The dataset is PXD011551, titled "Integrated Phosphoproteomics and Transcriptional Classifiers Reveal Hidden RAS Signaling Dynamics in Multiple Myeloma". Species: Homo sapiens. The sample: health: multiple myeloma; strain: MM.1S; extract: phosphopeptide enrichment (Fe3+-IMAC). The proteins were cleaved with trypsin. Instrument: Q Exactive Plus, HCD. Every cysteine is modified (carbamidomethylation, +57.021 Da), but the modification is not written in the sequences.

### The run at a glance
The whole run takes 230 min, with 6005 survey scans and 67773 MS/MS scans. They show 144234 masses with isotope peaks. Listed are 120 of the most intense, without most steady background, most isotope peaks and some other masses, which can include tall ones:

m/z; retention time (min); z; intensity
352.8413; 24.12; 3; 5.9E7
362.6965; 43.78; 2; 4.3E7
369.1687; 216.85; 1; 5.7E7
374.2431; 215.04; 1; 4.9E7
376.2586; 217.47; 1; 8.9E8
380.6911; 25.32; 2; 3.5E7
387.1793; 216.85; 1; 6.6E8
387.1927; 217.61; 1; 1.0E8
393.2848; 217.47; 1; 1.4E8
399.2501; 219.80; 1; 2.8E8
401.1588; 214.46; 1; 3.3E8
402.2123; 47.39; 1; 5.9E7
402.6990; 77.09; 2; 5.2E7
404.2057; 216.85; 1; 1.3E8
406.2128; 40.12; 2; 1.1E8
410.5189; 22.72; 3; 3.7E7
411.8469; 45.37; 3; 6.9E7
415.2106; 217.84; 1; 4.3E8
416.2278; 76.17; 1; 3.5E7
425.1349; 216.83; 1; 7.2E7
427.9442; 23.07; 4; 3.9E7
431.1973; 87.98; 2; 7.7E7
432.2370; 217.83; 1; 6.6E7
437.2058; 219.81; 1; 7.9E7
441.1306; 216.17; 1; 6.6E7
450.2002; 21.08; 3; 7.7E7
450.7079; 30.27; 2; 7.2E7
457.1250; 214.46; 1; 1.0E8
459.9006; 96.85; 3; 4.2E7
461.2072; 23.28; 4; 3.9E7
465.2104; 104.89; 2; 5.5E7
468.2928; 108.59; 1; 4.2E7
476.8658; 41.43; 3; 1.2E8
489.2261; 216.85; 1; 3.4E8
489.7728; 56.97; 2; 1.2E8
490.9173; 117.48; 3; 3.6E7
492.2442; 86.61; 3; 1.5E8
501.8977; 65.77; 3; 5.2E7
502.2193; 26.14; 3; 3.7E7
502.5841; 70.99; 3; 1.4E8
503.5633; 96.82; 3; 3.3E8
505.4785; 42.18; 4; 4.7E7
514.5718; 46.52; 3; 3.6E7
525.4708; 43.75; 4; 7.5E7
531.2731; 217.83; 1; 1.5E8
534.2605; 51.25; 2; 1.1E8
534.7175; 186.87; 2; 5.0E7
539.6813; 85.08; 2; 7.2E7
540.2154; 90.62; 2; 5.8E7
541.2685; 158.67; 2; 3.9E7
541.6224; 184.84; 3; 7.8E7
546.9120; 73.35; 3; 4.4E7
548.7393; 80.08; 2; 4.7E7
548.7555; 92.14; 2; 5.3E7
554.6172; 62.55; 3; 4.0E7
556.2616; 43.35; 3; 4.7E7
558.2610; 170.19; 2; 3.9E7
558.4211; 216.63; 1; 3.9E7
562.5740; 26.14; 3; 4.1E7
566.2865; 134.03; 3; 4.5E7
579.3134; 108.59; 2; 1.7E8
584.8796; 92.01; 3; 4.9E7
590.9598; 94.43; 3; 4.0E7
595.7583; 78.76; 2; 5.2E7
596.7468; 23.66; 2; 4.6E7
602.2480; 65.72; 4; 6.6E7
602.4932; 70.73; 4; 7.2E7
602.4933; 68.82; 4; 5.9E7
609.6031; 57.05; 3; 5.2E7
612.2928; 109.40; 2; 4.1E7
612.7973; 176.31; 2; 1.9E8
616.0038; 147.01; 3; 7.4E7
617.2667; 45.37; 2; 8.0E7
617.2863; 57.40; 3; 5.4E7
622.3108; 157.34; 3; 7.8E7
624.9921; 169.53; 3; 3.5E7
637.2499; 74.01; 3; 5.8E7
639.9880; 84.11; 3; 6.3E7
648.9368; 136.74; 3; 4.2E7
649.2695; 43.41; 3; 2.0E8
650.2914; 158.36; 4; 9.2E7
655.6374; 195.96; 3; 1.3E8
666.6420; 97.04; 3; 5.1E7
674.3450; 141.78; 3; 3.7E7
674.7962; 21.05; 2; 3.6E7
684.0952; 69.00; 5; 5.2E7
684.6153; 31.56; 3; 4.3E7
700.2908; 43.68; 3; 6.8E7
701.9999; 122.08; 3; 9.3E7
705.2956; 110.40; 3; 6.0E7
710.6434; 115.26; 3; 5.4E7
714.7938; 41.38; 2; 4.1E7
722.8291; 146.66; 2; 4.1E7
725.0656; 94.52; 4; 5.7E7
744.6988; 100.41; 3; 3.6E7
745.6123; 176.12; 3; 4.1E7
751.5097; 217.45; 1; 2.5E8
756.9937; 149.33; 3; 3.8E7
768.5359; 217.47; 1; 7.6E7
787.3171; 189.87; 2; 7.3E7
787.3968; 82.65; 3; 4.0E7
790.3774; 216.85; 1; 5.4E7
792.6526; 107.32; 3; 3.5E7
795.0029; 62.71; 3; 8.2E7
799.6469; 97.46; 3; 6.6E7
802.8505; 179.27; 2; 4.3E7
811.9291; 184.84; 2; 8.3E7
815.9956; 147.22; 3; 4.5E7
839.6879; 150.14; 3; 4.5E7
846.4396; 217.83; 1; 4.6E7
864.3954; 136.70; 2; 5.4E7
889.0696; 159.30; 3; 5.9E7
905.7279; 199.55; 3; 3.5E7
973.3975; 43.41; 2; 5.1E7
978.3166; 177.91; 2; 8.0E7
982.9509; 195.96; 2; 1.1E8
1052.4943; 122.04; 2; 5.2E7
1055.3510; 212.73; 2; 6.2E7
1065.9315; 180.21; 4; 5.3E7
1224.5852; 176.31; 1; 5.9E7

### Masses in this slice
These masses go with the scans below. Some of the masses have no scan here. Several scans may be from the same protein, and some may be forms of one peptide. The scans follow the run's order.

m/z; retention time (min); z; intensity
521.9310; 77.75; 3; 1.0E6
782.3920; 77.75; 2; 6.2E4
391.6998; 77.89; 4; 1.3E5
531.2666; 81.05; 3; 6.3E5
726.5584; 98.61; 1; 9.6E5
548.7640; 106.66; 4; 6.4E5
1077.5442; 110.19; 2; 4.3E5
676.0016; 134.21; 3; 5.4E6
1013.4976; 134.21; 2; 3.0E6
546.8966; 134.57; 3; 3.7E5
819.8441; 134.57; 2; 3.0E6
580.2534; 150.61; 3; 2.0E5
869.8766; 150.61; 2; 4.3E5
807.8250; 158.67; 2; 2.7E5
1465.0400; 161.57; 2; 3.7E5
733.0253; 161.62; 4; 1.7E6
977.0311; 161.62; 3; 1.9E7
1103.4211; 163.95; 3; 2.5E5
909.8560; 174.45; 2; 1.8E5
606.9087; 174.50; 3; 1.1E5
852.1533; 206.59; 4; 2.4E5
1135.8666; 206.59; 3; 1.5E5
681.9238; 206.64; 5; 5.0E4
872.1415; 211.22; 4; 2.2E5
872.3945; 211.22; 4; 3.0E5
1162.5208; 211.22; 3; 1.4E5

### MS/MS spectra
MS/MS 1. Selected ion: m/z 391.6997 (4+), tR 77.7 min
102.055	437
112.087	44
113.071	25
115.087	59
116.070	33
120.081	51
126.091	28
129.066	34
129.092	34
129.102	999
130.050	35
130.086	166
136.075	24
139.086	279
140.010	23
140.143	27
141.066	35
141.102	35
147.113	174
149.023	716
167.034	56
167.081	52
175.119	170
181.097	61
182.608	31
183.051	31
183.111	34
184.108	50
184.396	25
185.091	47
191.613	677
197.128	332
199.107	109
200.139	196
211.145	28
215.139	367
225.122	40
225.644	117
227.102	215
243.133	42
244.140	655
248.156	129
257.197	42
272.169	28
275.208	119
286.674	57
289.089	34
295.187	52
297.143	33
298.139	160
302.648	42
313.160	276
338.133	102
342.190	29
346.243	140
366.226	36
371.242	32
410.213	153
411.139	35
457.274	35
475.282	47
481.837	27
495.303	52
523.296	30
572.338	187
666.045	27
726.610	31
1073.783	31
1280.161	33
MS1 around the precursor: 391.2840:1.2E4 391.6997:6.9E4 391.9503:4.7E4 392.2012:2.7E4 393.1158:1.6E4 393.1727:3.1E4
Assigned peaks:
147.113,y1 +K
275.208,y2 +K
346.243,y3 +A
475.282,y4 +E
572.338,y5 +P
286.674,y5²⁺
244.140,b2 +SR
411.139,b3 +S(ph)
129.102,y1-H2O
130.086,y1-NH3
257.197,y2-H2O
457.274,y4-H2O
342.190,y6-H2O²⁺
313.160,b3-H3PO4
410.213,b4-H3PO4
523.296,b5-H3PO4
298.139,internal PEA
102.055,Imm-E
112.087,Imm-R-NH3
Leading candidate: SRS(ph)PLELEPEAKK
Chance of being right: 98%
Lower-ranked matches: nothing close

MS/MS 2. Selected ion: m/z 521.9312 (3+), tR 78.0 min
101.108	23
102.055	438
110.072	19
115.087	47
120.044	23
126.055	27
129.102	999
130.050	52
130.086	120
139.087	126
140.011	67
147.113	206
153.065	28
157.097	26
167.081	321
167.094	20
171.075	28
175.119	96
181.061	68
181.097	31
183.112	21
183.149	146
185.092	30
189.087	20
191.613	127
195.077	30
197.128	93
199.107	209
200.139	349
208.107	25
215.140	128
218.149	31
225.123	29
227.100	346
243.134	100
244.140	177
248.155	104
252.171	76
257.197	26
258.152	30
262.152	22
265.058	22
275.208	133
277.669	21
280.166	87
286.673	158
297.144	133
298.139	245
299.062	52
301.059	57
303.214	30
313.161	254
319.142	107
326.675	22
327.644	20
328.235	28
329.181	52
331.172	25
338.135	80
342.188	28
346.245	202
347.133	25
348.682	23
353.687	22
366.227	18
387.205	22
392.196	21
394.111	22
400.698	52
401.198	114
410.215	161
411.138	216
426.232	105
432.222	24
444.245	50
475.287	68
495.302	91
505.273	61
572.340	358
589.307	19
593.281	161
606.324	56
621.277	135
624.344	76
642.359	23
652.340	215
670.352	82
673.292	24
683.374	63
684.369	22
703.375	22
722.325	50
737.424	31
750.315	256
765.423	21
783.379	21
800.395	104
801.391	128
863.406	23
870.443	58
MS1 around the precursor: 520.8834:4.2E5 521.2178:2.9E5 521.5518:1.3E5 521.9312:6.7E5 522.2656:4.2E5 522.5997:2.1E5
Same neutral mass as scan 1, at another charge and at about the same time. Shared peaks include scan 1's b2, b3, y1, y2, y3, y4, y5 and y5²⁺.
Assigned peaks:
147.113,y1 +K
275.208,y2 +K
346.245,y3 +A
475.287,y4 +E
572.340,y5 +P
286.673,y5²⁺
244.140,b2 +SR
411.138,b3 +S(ph)
621.277,b5 +PL
750.315,b6 +E
863.406,b7 +L
129.102,y1-H2O
130.086,y1-NH3
257.197,y2-H2O
328.235,y3-H2O
277.669,y5-H2O²⁺
683.374,y6-H2O
342.188,y6-H2O²⁺
313.161,b3-H3PO4
394.111,b3-NH3
410.215,b4-H3PO4
262.152,b5-H3PO4²⁺
652.340,b6-H3PO4
326.675,b6-H3PO4²⁺
765.423,b7-H3PO4
593.281,a5
722.325,a6
298.139,internal PEA
329.181,internal EAK
426.232,internal PEAK
101.108,Imm-K
102.055,Imm-E
Leading candidate: SRS(ph)PLELEPEAKK
Chance of being right: 98%
Lower-ranked matches: nothing close

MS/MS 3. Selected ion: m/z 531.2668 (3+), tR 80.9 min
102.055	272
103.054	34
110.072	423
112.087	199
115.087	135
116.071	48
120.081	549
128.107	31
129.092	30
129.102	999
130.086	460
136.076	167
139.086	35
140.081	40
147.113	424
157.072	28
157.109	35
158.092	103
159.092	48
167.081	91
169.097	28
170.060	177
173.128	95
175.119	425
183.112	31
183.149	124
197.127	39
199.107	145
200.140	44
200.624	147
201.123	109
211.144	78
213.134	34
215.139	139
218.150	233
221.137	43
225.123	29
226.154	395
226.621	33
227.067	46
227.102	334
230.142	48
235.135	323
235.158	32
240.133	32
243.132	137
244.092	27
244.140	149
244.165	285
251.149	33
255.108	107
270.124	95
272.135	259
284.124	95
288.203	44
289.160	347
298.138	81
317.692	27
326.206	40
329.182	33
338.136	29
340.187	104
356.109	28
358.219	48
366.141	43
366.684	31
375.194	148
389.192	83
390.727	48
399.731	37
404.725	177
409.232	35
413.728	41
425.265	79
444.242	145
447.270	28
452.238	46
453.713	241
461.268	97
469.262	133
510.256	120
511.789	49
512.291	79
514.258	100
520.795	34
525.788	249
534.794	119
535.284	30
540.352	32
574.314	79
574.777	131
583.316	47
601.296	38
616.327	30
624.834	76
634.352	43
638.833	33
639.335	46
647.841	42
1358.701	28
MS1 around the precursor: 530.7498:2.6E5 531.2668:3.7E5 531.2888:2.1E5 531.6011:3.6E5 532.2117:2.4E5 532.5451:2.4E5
Assigned peaks:
147.113,y1 +K
218.150,y2 +A
444.242,y4 +PE
244.140,b2 +RS
200.624,b3²⁺ +R
284.124,b4²⁺ +S(ph)
389.192,b6²⁺ +PL
453.713,b7²⁺ +E
510.256,b8²⁺ +L
574.777,b9²⁺ +E
129.102,y1-H2O
130.086,y1-NH3
200.140,y2-H2O
201.123,y2-NH3
329.182,y3-H2O
469.262,b4-H3PO4
235.135,b4-H3PO4²⁺
404.725,b7-H3PO4²⁺
461.268,b8-H3PO4²⁺
525.788,b9-H3PO4²⁺
574.314,b10-H3PO4²⁺
638.833,b11-H3PO4²⁺
298.138,internal PEA
340.187,internal PLE
102.055,Imm-E
112.087,Imm-R-NH3
639.335,b11-H3PO4²⁺ isotope
Leading candidate: RSRS(ph)PLELEPEAK
Chance of being right: 98%
Lower-ranked matches: nothing close

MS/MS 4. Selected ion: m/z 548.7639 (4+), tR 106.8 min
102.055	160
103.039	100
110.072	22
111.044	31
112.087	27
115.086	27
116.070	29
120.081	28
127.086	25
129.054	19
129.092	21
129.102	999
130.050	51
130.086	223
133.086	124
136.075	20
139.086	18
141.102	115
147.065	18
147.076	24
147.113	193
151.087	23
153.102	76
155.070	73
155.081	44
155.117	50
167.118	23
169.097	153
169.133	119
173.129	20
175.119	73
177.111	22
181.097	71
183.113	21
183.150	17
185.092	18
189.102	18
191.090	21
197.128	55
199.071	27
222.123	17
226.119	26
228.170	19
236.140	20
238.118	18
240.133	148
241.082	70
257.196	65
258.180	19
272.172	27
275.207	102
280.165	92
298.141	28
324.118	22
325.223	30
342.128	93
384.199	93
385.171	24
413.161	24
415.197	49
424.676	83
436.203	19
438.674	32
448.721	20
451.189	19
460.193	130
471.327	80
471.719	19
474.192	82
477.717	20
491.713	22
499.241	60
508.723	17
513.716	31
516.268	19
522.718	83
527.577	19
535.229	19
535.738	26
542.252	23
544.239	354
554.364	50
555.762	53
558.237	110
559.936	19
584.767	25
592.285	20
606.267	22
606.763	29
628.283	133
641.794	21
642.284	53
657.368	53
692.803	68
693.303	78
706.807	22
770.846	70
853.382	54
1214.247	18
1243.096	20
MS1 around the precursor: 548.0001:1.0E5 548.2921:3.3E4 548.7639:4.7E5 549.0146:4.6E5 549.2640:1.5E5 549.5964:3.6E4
Assigned peaks:
147.113,y1 +K
275.207,y2 +K
471.327,y4 +PV
770.846,b16²⁺
129.102,y1-H2O
130.086,y1-NH3
257.196,y2-H2O
258.180,y2-NH3
554.364,y5-H3PO4
199.071,b2-H3PO4
102.055,Imm-E
Leading candidate: S(ph)ETAPAAPAAPAPAEKT(ph)PVKK
Chance of being right: 70%
Lower-ranked matches: SET(ph)APAAPAAPAPAEKT(ph)PVKK (confidence 15%)
Localization is not certain.

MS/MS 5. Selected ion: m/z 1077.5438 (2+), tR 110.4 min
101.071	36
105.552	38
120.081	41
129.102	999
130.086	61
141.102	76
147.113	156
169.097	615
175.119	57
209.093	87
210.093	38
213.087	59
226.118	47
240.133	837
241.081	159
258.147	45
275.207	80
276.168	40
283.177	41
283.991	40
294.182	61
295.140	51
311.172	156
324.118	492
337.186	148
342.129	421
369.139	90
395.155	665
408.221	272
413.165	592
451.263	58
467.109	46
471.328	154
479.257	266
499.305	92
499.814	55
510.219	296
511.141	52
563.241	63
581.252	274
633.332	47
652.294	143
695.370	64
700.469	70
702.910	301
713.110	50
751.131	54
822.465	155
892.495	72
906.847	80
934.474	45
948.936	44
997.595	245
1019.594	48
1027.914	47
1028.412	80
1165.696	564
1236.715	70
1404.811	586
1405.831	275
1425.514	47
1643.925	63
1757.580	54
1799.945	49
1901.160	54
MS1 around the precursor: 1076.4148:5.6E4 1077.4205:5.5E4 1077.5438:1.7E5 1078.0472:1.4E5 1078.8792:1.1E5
Assigned peaks:
147.113,y1 +K
275.207,y2 +K
471.328,y4 +PV
700.469,y6 +KT
997.595,y9 +PAE
1165.696,y11 +PA
1236.715,y12 +A
1404.811,y14 +PA
702.910,y14²⁺
1643.925,y17 +PAA
822.465,y17²⁺
511.141,b4
129.102,y1-H2O
130.086,y1-NH3
241.081,b2-H3PO4
342.129,b3-H3PO4
413.165,b4-H3PO4
510.219,b5-H3PO4
581.252,b6-H3PO4
652.294,b7-H3PO4
240.133,internal APA
311.172,internal APAA
337.186,internal PAAP
408.221,internal PAAPA
479.257,internal PAAPAA
Leading candidate: (ac)-S(ph)ETAPAAPAAPAPAEKTPVKK
Chance of being right: 75%
Lower-ranked matches: (ac)-SET(ph)APAAPAAPAPAEKTPVKK (confidence 25%)
Localization is not certain.

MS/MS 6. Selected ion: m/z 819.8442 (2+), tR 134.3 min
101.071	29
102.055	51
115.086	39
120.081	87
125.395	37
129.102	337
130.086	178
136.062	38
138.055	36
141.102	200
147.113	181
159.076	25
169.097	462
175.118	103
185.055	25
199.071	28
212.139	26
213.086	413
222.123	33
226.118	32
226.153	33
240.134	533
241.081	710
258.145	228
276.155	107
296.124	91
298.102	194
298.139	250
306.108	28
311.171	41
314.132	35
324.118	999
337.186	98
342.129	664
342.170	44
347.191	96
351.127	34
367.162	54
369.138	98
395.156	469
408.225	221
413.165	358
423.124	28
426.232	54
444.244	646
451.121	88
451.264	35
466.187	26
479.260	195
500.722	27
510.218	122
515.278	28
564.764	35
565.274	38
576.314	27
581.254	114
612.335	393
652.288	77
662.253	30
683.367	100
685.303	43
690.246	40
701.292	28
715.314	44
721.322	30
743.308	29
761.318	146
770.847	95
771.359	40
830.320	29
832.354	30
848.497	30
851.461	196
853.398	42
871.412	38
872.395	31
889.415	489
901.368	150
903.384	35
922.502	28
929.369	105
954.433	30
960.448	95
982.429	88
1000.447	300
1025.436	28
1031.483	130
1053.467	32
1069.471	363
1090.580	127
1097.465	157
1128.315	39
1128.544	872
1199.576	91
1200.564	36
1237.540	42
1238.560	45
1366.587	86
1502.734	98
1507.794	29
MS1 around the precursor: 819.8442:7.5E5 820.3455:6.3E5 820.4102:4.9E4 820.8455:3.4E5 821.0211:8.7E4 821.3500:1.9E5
Assigned peaks:
147.113,y1 +K
276.155,y2 +E
347.191,y3 +A
444.244,y4 +P
515.278,y5 +A
612.335,y6 +P
683.367,y7 +A
851.461,y9 +PA
426.232,y9²⁺
922.502,y10 +A
1090.580,y12 +PA
129.102,y1-H2O
130.086,y1-NH3
258.145,y2-H2O
199.071,b2-H3PO4
451.121,b4-H3PO4
690.246,b7-H3PO4
929.369,b10-H3PO4
1097.465,b12-H3PO4
770.847,parent-H3PO4²⁺
240.134,internal APA
298.139,internal PAE
311.171,internal APAA
337.186,internal PAAP
408.225,internal PAAPA
479.260,internal PAAPAA
102.055,Imm-E
Leading candidate: S(ph)ET(ph)APAAPAAPAPAEK
Chance of being right: 99%
Lower-ranked matches: nothing close

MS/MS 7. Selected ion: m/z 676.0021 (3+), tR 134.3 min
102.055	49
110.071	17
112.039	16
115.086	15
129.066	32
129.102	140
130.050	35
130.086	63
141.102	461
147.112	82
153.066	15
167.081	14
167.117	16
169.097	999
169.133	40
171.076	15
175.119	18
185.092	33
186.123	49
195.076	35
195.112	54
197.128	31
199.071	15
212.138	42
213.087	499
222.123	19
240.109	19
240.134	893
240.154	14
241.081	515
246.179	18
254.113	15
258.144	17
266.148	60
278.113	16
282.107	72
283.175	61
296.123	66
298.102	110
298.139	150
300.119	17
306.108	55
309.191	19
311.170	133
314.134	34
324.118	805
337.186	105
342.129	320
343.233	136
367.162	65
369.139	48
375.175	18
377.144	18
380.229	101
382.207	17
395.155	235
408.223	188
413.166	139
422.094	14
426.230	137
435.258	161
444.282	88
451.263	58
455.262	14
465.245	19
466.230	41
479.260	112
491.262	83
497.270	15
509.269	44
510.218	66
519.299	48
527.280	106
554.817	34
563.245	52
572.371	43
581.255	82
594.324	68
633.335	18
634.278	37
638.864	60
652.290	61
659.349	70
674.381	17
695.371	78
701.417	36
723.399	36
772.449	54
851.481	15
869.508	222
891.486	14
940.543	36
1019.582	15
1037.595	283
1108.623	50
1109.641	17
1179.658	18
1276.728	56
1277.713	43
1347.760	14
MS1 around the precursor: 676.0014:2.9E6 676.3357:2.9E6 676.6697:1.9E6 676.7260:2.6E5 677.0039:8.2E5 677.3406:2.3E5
Assigned peaks:
147.112,y1 +K
246.179,y2 +V
343.233,y3 +P
444.282,y4 +T
572.371,y5 +K
701.417,y6 +E
772.449,y7 +A
869.508,y8 +P
435.258,y8²⁺
940.543,y9 +A
1037.595,y10 +P
519.299,y10²⁺
1108.623,y11 +A
554.817,y11²⁺
1179.658,y12 +A
1276.728,y13 +P
638.864,y13²⁺
1347.760,y14 +A
674.381,y14²⁺
129.102,y1-H2O
130.086,y1-NH3
1019.582,y10-H2O
241.081,b2-H3PO4
342.129,b3-H3PO4
422.094,b3-H2O
413.166,b4-H3PO4
510.218,b5-H3PO4
581.255,b6-H3PO4
652.290,b7-H3PO4
240.134,internal APA
266.148,internal PAP
298.139,internal PAE
311.170,internal APAA
337.186,internal PAAP
408.223,internal PAAPA
426.230,internal PAEK
466.230,internal PAPAE
479.260,internal PAAPAA
527.280,internal PAEKT
594.324,internal PAPAEK
102.055,Imm-E
Leading candidate: (ac)-S(ph)ETAPAAPAAPAPAEKTPVK
Chance of being right: 90%
Lower-ranked matches: (ac)-SET(ph)APAAPAAPAPAEKTPVK (confidence 5%)
Localization is not certain.

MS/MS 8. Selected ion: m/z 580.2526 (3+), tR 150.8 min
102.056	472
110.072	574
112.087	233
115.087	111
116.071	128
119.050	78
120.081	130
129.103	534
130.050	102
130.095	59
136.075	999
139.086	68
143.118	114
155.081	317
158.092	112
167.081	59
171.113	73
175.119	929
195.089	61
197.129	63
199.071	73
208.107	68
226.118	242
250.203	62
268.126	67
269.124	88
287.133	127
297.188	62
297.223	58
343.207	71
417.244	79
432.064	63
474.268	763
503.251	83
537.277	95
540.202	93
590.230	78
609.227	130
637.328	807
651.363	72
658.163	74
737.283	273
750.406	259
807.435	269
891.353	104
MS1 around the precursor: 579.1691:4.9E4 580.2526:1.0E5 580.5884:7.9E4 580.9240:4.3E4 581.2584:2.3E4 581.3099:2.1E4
Assigned peaks:
175.119,y1 +R
417.244,y3 +IE
474.268,y4 +G
637.328,y5 +Y
750.406,y6 +L
807.435,y7 +G
130.050,b1 +(ac)-S
540.202,b5
158.092,y1-NH3
287.133,y2-NH3
609.227,b6-H3PO4
737.283,b7-H3PO4
891.353,b9-H3PO4
102.056,a1
143.118,internal GL-CO
155.081,internal PG
171.113,internal GL
226.118,internal QP
110.072,Imm-H
112.087,Imm-R-NH3
136.075,Imm-Y
Leading candidate: (ac)-SESGHS(ph)QPGLYGIER
Chance of being right: 85%
Lower-ranked matches: (ac)-SES(ph)GHSQPGLYGIER (confidence 10%)
Localization is not certain.

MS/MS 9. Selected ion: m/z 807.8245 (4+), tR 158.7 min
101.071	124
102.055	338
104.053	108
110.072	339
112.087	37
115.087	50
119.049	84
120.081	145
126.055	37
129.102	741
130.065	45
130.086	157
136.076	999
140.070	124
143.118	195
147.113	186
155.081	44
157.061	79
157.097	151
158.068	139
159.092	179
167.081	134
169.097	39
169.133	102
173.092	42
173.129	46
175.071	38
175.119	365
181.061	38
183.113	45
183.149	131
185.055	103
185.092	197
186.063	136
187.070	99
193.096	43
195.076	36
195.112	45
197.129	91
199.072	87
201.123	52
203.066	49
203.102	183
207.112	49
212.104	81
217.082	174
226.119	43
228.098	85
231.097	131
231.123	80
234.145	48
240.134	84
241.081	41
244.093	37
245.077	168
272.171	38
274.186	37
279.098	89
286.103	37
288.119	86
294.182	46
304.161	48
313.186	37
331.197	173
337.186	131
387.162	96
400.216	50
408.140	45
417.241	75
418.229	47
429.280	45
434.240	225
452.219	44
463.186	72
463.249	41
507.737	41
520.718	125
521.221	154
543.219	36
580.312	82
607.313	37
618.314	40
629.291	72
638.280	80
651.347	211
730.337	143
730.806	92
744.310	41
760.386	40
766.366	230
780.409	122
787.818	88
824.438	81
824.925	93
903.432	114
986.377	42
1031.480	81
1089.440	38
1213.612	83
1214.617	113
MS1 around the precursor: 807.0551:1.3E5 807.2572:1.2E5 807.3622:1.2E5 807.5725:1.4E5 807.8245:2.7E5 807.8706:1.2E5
Assigned peaks:
175.119,y1 +R
304.161,y2 +E
417.241,y3 +L
580.312,y4 +Y
651.347,y5 +A
766.366,y6 +D
903.432,y7 +H
452.219,y7²⁺
1031.480,y8 +Q
638.280,y10²⁺ +ED
400.216,y3-NH3
507.737,y8-NH3²⁺
629.291,y10-H2O²⁺
787.818,y13-H3PO4²⁺
143.118,a2
408.140,internal YDE
101.071,Imm-Q
102.055,Imm-E
104.053,Imm-M
110.072,Imm-H
112.087,Imm-R-NH3
136.076,Imm-Y
Leading candidate: GLKEGMNPSYDEYADS(ph)DEDQHDAYLER with an M+1 precursor
Chance of being right: 55%
Lower-ranked matches: GLKEGMNPS(ph)YDEYADSDEDQHDAYLER with an M+1 precursor (confidence 10%); GLKEGMNPSY(ph)DEYADSDEDQHDAYLER with an M+1 precursor (confidence 10%); GLKEGMNPSYDEY(ph)ADSDEDQHDAYLER with an M+1 precursor (confidence 5%)
Localization is not certain.

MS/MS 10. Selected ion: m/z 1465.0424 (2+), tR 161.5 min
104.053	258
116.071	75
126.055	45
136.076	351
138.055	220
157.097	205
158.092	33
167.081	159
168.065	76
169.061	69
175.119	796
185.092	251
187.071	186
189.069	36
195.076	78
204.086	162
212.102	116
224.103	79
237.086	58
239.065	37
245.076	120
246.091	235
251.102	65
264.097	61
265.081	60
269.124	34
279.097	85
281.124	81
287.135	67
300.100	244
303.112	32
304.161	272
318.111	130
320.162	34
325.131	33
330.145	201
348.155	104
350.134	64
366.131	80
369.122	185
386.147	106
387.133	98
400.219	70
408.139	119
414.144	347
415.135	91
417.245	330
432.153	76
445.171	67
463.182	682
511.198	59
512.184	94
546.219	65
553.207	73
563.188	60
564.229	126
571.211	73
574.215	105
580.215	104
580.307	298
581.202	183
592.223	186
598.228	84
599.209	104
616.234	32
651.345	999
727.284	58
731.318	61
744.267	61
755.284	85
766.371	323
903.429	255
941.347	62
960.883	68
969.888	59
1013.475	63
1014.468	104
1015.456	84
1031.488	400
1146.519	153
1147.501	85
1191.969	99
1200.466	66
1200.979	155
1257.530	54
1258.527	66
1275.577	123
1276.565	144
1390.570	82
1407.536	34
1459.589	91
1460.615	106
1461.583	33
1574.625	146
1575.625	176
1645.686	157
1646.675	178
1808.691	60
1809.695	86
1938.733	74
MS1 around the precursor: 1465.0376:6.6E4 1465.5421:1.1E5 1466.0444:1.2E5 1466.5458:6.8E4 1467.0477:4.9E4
Assigned peaks:
175.119,y1 +R
304.161,y2 +E
417.245,y3 +L
580.307,y4 +Y
651.345,y5 +A
766.371,y6 +D
903.429,y7 +H
1031.488,y8 +Q
1146.519,y9 +D
187.071,b2 +EG
318.111,b3 +M
432.153,b4 +N
616.234,b6 +PS
158.092,y1-NH3
287.135,y2-NH3
400.219,y3-NH3
1013.475,y8-H2O
1014.468,y8-NH3
1258.527,y10-NH3
1574.625,y13-H3PO4
169.061,b2-H2O
300.100,b3-H2O
414.144,b4-H2O
511.198,b5-H2O
512.184,b5-NH3
598.228,b6-H2O
599.209,b6-NH3
157.097,internal PS-CO
167.081,internal PS-H2O
185.092,internal PS
189.069,internal GM
212.102,internal NP
245.076,internal DE
246.091,internal MN
251.102,internal SY
279.097,internal YD
303.112,internal GMN
330.145,internal PSY-H2O
348.155,internal PSY
350.134,internal YAD
366.131,internal SYD
408.139,internal YDE
463.182,internal PSYD
592.223,internal PSYDE
755.284,internal PSYDEY
104.053,Imm-M
136.076,Imm-Y
1575.625,y13-H3PO4 isotope
Leading candidate: EGMNPSYDEYADS(ph)DEDQHDAYLER
Chance of being right: 99%
Lower-ranked matches: nothing close

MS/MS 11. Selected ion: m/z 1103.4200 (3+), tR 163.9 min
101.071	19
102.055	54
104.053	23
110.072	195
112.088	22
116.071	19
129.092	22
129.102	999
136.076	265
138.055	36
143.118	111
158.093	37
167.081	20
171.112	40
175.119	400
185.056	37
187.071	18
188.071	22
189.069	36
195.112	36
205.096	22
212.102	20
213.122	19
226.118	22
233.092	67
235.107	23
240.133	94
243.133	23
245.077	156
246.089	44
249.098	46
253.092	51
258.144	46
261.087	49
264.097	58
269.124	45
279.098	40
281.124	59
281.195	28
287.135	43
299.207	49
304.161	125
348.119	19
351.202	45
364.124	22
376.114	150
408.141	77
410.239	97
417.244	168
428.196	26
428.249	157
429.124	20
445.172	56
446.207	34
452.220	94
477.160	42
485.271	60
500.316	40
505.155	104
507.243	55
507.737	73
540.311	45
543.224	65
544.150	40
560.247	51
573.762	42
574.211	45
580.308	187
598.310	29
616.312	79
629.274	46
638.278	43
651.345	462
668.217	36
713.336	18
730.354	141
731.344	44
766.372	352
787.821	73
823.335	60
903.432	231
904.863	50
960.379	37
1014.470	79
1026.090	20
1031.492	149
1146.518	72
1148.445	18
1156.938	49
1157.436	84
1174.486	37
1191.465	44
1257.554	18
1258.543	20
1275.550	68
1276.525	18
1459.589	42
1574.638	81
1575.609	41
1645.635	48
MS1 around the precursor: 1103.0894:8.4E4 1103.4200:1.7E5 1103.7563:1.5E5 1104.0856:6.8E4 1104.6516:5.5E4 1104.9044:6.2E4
Assigned peaks:
175.119,y1 +R
304.161,y2 +E
417.244,y3 +L
580.308,y4 +Y
651.345,y5 +A
766.372,y6 +D
903.432,y7 +H
452.220,y7²⁺
1031.492,y8 +Q
1146.518,y9 +D
573.762,y9²⁺
1275.550,y10 +E
638.278,y10²⁺
171.112,b2 +GL
299.207,b3 +K
428.249,b4 +E
485.271,b5 +G
616.312,b6 +M
730.354,b7 +N
158.093,y1-NH3
287.135,y2-NH3
1014.470,y8-NH3
507.243,y8-H2O²⁺
507.737,y8-NH3²⁺
1257.554,y10-H2O
1258.543,y10-NH3
629.274,y10-H2O²⁺
1574.638,y13-H3PO4
787.821,y13-H3PO4²⁺
823.335,y14-H3PO4²⁺
904.863,y15-H3PO4²⁺
281.195,b3-H2O
410.239,b4-H2O
143.118,a2
187.071,internal EG
189.069,internal GM
212.102,internal NP
235.107,internal YA
240.133,internal KE-H2O
243.133,internal LE
245.077,internal DE
246.089,internal MN
253.092,internal HD
258.144,internal KE
279.098,internal YD
408.141,internal YDE
446.207,internal KEGM
101.071,Imm-Q
102.055,Imm-E
104.053,Imm-M
110.072,Imm-H
112.088,Imm-R-NH3
136.076,Imm-Y
Leading candidate: GLKEGMNPS(ph)YDEYADS(ph)DEDQHDAYLER with an M+1 precursor
Chance of being right: 80%
Lower-ranked matches: GLKEGMNPSY(ph)DEYADS(ph)DEDQHDAYLER with an M+1 precursor (confidence 20%)
Localization is not certain.

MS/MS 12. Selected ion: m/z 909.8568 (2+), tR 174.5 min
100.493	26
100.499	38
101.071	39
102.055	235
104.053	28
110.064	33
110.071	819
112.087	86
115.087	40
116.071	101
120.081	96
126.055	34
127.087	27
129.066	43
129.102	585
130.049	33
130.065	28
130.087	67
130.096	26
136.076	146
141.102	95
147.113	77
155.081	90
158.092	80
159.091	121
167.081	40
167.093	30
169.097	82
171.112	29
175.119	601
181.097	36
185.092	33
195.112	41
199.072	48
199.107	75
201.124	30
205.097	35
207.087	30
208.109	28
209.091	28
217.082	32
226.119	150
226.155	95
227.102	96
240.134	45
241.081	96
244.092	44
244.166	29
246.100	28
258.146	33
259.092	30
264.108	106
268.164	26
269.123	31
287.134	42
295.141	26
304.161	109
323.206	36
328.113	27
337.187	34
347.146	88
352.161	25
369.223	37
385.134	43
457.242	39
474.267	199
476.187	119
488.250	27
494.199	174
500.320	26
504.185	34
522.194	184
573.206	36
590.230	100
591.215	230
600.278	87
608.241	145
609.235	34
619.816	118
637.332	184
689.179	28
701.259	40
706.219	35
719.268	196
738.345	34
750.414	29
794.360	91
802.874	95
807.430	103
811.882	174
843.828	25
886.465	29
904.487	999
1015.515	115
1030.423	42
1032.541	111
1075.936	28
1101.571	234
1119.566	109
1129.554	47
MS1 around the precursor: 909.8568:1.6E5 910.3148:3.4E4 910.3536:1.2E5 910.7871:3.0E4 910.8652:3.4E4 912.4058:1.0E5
Compared with scan 8, this peptide measures about 79.96 Da heavier. The peaks in common include scan 8's b1, y1, y4, y5, y6 and y7.
Assigned peaks:
175.119,y1 +R
304.161,y2 +E
474.267,y4 +GI
637.332,y5 +Y
750.414,y6 +L
807.430,y7 +G
904.487,y8 +P
1032.541,y9 +Q
600.278,y10²⁺ +S(ph)
130.049,b1 +(ac)-S
259.092,b2 +E
158.092,y1-NH3
287.134,y2-NH3
457.242,y4-NH3
886.465,y8-H2O
1015.515,y9-NH3
1101.571,y10-H3PO4
619.816,y11-H3PO4²⁺
241.081,b2-H2O
328.113,b3-H3PO4
385.134,b4-H3PO4
522.194,b5-H3PO4
102.055,a1
127.087,internal PG-CO
155.081,internal PG
171.112,internal GL
226.119,internal QP
268.164,internal PGL
488.250,internal PGLYG
101.071,Imm-Q
110.071,Imm-H
112.087,Imm-R-NH3
136.076,Imm-Y
Leading candidate: (ac)-SES(ph)GHS(ph)QPGLYGIER
Chance of being right: 85%
Lower-ranked matches: (ac)-S(ph)ESGHS(ph)QPGLYGIER (confidence 10%)
Localization is not certain.

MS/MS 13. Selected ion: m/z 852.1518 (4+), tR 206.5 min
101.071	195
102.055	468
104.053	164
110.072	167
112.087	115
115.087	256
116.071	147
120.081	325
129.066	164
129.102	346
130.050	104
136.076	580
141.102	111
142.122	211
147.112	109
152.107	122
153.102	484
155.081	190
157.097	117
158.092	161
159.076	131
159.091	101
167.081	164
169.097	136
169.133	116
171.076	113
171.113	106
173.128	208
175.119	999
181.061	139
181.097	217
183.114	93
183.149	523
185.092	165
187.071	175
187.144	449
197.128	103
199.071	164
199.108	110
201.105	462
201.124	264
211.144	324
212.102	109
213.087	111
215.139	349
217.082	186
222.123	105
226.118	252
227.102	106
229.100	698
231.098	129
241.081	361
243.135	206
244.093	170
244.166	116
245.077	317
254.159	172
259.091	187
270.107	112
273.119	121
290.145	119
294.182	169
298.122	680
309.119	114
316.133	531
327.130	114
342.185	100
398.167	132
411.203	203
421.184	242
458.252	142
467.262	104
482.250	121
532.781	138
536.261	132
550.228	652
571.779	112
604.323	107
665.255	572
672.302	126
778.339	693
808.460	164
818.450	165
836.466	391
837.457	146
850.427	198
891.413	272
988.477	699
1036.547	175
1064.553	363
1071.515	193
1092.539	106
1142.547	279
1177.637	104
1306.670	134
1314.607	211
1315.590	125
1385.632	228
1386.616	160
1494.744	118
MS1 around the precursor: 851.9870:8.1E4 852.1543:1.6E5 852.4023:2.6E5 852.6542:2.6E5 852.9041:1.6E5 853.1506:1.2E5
Assigned peaks:
175.119,y1 +R
290.145,y2 +D
421.184,y3 +M
550.228,y4 +E
665.255,y5 +D
778.339,y6 +L
891.413,y7 +L
988.477,y8 +P
215.139,b2 +LT
836.466,b8
467.262,b9²⁺ +P
1064.553,b10 +M
532.781,b10²⁺
1177.637,b11 +I
1306.670,b12 +E
1494.744,b14 +ST
158.092,y1-NH3
273.119,y2-NH3
1071.515,y9-H3PO4
536.261,y9-H3PO4²⁺
1142.547,y10-H3PO4
571.779,y10-H3PO4²⁺
1385.632,y13-H3PO4
197.128,b2-H2O
294.182,b3-H2O
818.450,b8-H2O
458.252,b9-H2O²⁺
187.144,a2
244.093,internal AGD
298.122,internal SPM-H2O
316.133,internal SPM
342.185,internal PMI
102.055,Imm-E
104.053,Imm-M
112.087,Imm-R-NH3
Leading candidate: LTPRPSPSPMIESTPMSIAGDAT(ph)PLLDEMDR
Chance of being right: 99%
Lower-ranked matches: nothing close

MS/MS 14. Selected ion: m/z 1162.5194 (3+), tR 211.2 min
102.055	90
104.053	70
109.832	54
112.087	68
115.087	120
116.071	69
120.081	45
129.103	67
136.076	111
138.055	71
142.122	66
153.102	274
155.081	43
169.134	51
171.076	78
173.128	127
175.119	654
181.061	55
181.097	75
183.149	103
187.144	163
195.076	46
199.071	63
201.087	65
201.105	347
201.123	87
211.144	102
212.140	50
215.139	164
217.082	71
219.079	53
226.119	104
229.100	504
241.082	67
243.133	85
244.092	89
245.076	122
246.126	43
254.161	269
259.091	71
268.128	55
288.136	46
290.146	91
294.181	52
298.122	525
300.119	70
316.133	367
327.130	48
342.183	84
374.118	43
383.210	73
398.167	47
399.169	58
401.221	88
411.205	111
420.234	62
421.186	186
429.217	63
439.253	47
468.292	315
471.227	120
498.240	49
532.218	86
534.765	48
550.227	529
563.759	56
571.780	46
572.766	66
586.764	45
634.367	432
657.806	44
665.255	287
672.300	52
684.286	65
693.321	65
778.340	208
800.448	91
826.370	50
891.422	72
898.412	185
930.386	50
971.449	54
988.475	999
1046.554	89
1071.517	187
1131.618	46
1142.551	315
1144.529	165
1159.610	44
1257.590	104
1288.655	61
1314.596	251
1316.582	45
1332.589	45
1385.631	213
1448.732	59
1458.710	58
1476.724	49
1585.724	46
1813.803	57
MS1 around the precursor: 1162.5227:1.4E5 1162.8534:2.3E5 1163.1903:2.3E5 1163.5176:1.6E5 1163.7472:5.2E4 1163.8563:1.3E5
Compared with scan 13, the neutral mass is about 79.96 Da heavier. Recurring here: scan 13's y1, y2, y3, y4, y5, y6, y7 and y8. Shifted by that mass, divided by the ion's charge: that scan's b10 to 1144.529, b10²⁺ to 572.766.
Assigned peaks:
175.119,y1 +R
290.146,y2 +D
421.186,y3 +M
550.227,y4 +E
665.255,y5 +D
778.340,y6 +L
891.422,y7 +L
988.475,y8 +P
215.139,b2 +LT
468.292,b4 +PR
1144.529,b10
572.766,b10²⁺
532.218,y4-H2O
971.449,y8-NH3
1071.517,y9-H3PO4
1142.551,y10-H3PO4
571.780,y10-H3PO4²⁺
1314.596,y12-H3PO4
657.806,y12-H3PO4²⁺
1385.631,y13-H3PO4
693.321,y13-H3PO4²⁺
294.181,b3-H2O
634.367,b6-H3PO4
898.412,b8-H2O
498.240,b9-H2O²⁺
1046.554,b10-H3PO4
563.759,b10-H2O²⁺
187.144,a2
173.128,internal SI-CO
183.149,internal PL-CO
199.071,internal ES-H2O
201.105,internal PM-CO
201.123,internal SI
211.144,internal PL
217.082,internal ES
219.079,internal MS
229.100,internal PM
243.133,internal IE
244.092,internal AGD
245.076,internal DE
254.161,internal PR
298.122,internal SPM-H2O
316.133,internal SPM
342.183,internal PMI
429.217,internal SPMI
439.253,internal PLLD
471.227,internal PMIE
102.055,Imm-E
104.053,Imm-M
112.087,Imm-R-NH3
Leading candidate: LTPRPS(ph)PSPMIESTPMSIAGDAT(ph)PLLDEMDR
Chance of being right: 90%
Lower-ranked matches: LTPRPSPS(ph)PMIESTPMSIAGDAT(ph)PLLDEMDR (confidence 5%)
Localization is not certain.

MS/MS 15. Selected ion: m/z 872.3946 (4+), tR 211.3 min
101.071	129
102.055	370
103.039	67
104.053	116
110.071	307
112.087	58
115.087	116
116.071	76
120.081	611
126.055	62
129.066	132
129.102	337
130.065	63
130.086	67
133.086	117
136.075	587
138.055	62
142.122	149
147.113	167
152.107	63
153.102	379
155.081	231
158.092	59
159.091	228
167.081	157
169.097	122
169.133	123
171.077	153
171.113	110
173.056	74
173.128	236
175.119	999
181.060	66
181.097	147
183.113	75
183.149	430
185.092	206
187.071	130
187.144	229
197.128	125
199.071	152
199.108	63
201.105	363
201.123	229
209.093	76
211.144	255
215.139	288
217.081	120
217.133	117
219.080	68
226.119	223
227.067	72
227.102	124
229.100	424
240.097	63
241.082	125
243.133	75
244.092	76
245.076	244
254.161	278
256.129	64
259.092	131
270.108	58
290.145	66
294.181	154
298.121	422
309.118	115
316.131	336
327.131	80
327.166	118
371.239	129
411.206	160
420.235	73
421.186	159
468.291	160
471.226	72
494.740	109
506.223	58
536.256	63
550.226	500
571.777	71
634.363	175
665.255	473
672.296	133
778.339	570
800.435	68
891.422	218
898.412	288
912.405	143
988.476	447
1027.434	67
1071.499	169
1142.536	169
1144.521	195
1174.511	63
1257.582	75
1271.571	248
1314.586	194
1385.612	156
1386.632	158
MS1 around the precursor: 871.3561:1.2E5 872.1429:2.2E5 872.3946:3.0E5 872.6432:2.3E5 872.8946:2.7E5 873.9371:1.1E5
Assigned peaks:
175.119,y1 +R
290.145,y2 +D
421.186,y3 +M
550.226,y4 +E
665.255,y5 +D
778.339,y6 +L
891.422,y7 +L
988.476,y8 +P
494.740,y8²⁺
215.139,b2 +LT
468.291,b4 +PR
1144.521,b10
1386.632,b12 +IE
158.092,y1-NH3
536.256,y9-H3PO4²⁺
571.777,y10-H3PO4²⁺
1314.586,y12-H3PO4
197.128,b2-H2O
294.181,b3-H2O
634.363,b6-H3PO4
898.412,b8-H2O
187.144,a2
244.092,internal AGD
298.121,internal SPM-H2O
316.131,internal SPM
471.226,internal PMIE
102.055,Imm-E
104.053,Imm-M
112.087,Imm-R-NH3
Leading candidate: LTPRPS(ph)PSPMIESTPMSIAGDAT(ph)PLLDEMDR with an M+1 precursor
Chance of being right: 80%
Lower-ranked matches: LTPRPSPS(ph)PMIESTPMSIAGDAT(ph)PLLDEMDR with an M+1 precursor (confidence 15%)
Localization is not certain.

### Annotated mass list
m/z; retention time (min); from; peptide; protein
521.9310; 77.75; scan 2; SRS(ph)PLELEPEAKK; DDB2
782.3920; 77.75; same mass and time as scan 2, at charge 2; SRS(ph)PLELEPEAKK; DDB2
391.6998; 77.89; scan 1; SRS(ph)PLELEPEAKK; DDB2
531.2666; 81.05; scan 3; RSRS(ph)PLELEPEAK; DDB2
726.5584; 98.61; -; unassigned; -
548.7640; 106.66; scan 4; S(ph)ETAPAAPAAPAPAEKT(ph)PVKK (site uncertain); H1-4
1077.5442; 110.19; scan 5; (ac)-S(ph)ETAPAAPAAPAPAEKTPVKK (site uncertain); H1-4
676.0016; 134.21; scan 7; (ac)-S(ph)ETAPAAPAAPAPAEKTPVK (site uncertain); H1-4
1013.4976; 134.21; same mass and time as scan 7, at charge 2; (ac)-S(ph)ETAPAAPAAPAPAEKTPVK (site uncertain); H1-4
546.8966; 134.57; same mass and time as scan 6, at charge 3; S(ph)ET(ph)APAAPAAPAPAEK; H1-4
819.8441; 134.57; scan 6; S(ph)ET(ph)APAAPAAPAPAEK; H1-4
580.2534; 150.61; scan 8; (ac)-SESGHS(ph)QPGLYGIER (site uncertain); SMG9
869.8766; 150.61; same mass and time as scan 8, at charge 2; (ac)-SESGHS(ph)QPGLYGIER (site uncertain); SMG9
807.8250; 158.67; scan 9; GLKEGMNPSYDEYADS(ph)DEDQHDAYLER with an M+1 precursor (site uncertain); SSRP1
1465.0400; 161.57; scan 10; EGMNPSYDEYADS(ph)DEDQHDAYLER; SSRP1
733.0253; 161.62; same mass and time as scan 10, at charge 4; EGMNPSYDEYADS(ph)DEDQHDAYLER; SSRP1
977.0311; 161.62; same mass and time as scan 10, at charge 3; EGMNPSYDEYADS(ph)DEDQHDAYLER; SSRP1
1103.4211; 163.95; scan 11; GLKEGMNPS(ph)YDEYADS(ph)DEDQHDAYLER with an M+1 precursor (site uncertain); SSRP1
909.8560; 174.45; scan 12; (ac)-SES(ph)GHS(ph)QPGLYGIER (site uncertain); SMG9
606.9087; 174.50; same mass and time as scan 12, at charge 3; (ac)-SES(ph)GHS(ph)QPGLYGIER (site uncertain); SMG9
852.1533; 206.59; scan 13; LTPRPSPSPMIESTPMSIAGDAT(ph)PLLDEMDR; SUPT6H
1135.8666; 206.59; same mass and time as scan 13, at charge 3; LTPRPSPSPMIESTPMSIAGDAT(ph)PLLDEMDR; SUPT6H
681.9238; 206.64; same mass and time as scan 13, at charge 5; LTPRPSPSPMIESTPMSIAGDAT(ph)PLLDEMDR; SUPT6H
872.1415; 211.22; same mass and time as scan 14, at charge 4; LTPRPS(ph)PSPMIESTPMSIAGDAT(ph)PLLDEMDR (site uncertain); SUPT6H
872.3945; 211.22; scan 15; LTPRPS(ph)PSPMIESTPMSIAGDAT(ph)PLLDEMDR with an M+1 precursor (site uncertain); SUPT6H
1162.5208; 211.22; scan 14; LTPRPS(ph)PSPMIESTPMSIAGDAT(ph)PLLDEMDR (site uncertain); SUPT6H

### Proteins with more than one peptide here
- Scans 1, 2 and 3: 2 peptides of DNA damage-binding protein 2 (DDB2, Q92466). These scans cover residues 23-36 of its 427 residues.
- Scans 4, 5, 6 and 7: 3 peptides of Histone H1.4 (H1-4, P10412). These scans cover residues 2-22 of its 219 residues.
- Scans 9, 10 and 11: 2 peptides of FACT complex subunit SSRP1 (SSRP1, Q08945). These scans cover residues 429-455 of its 709 residues.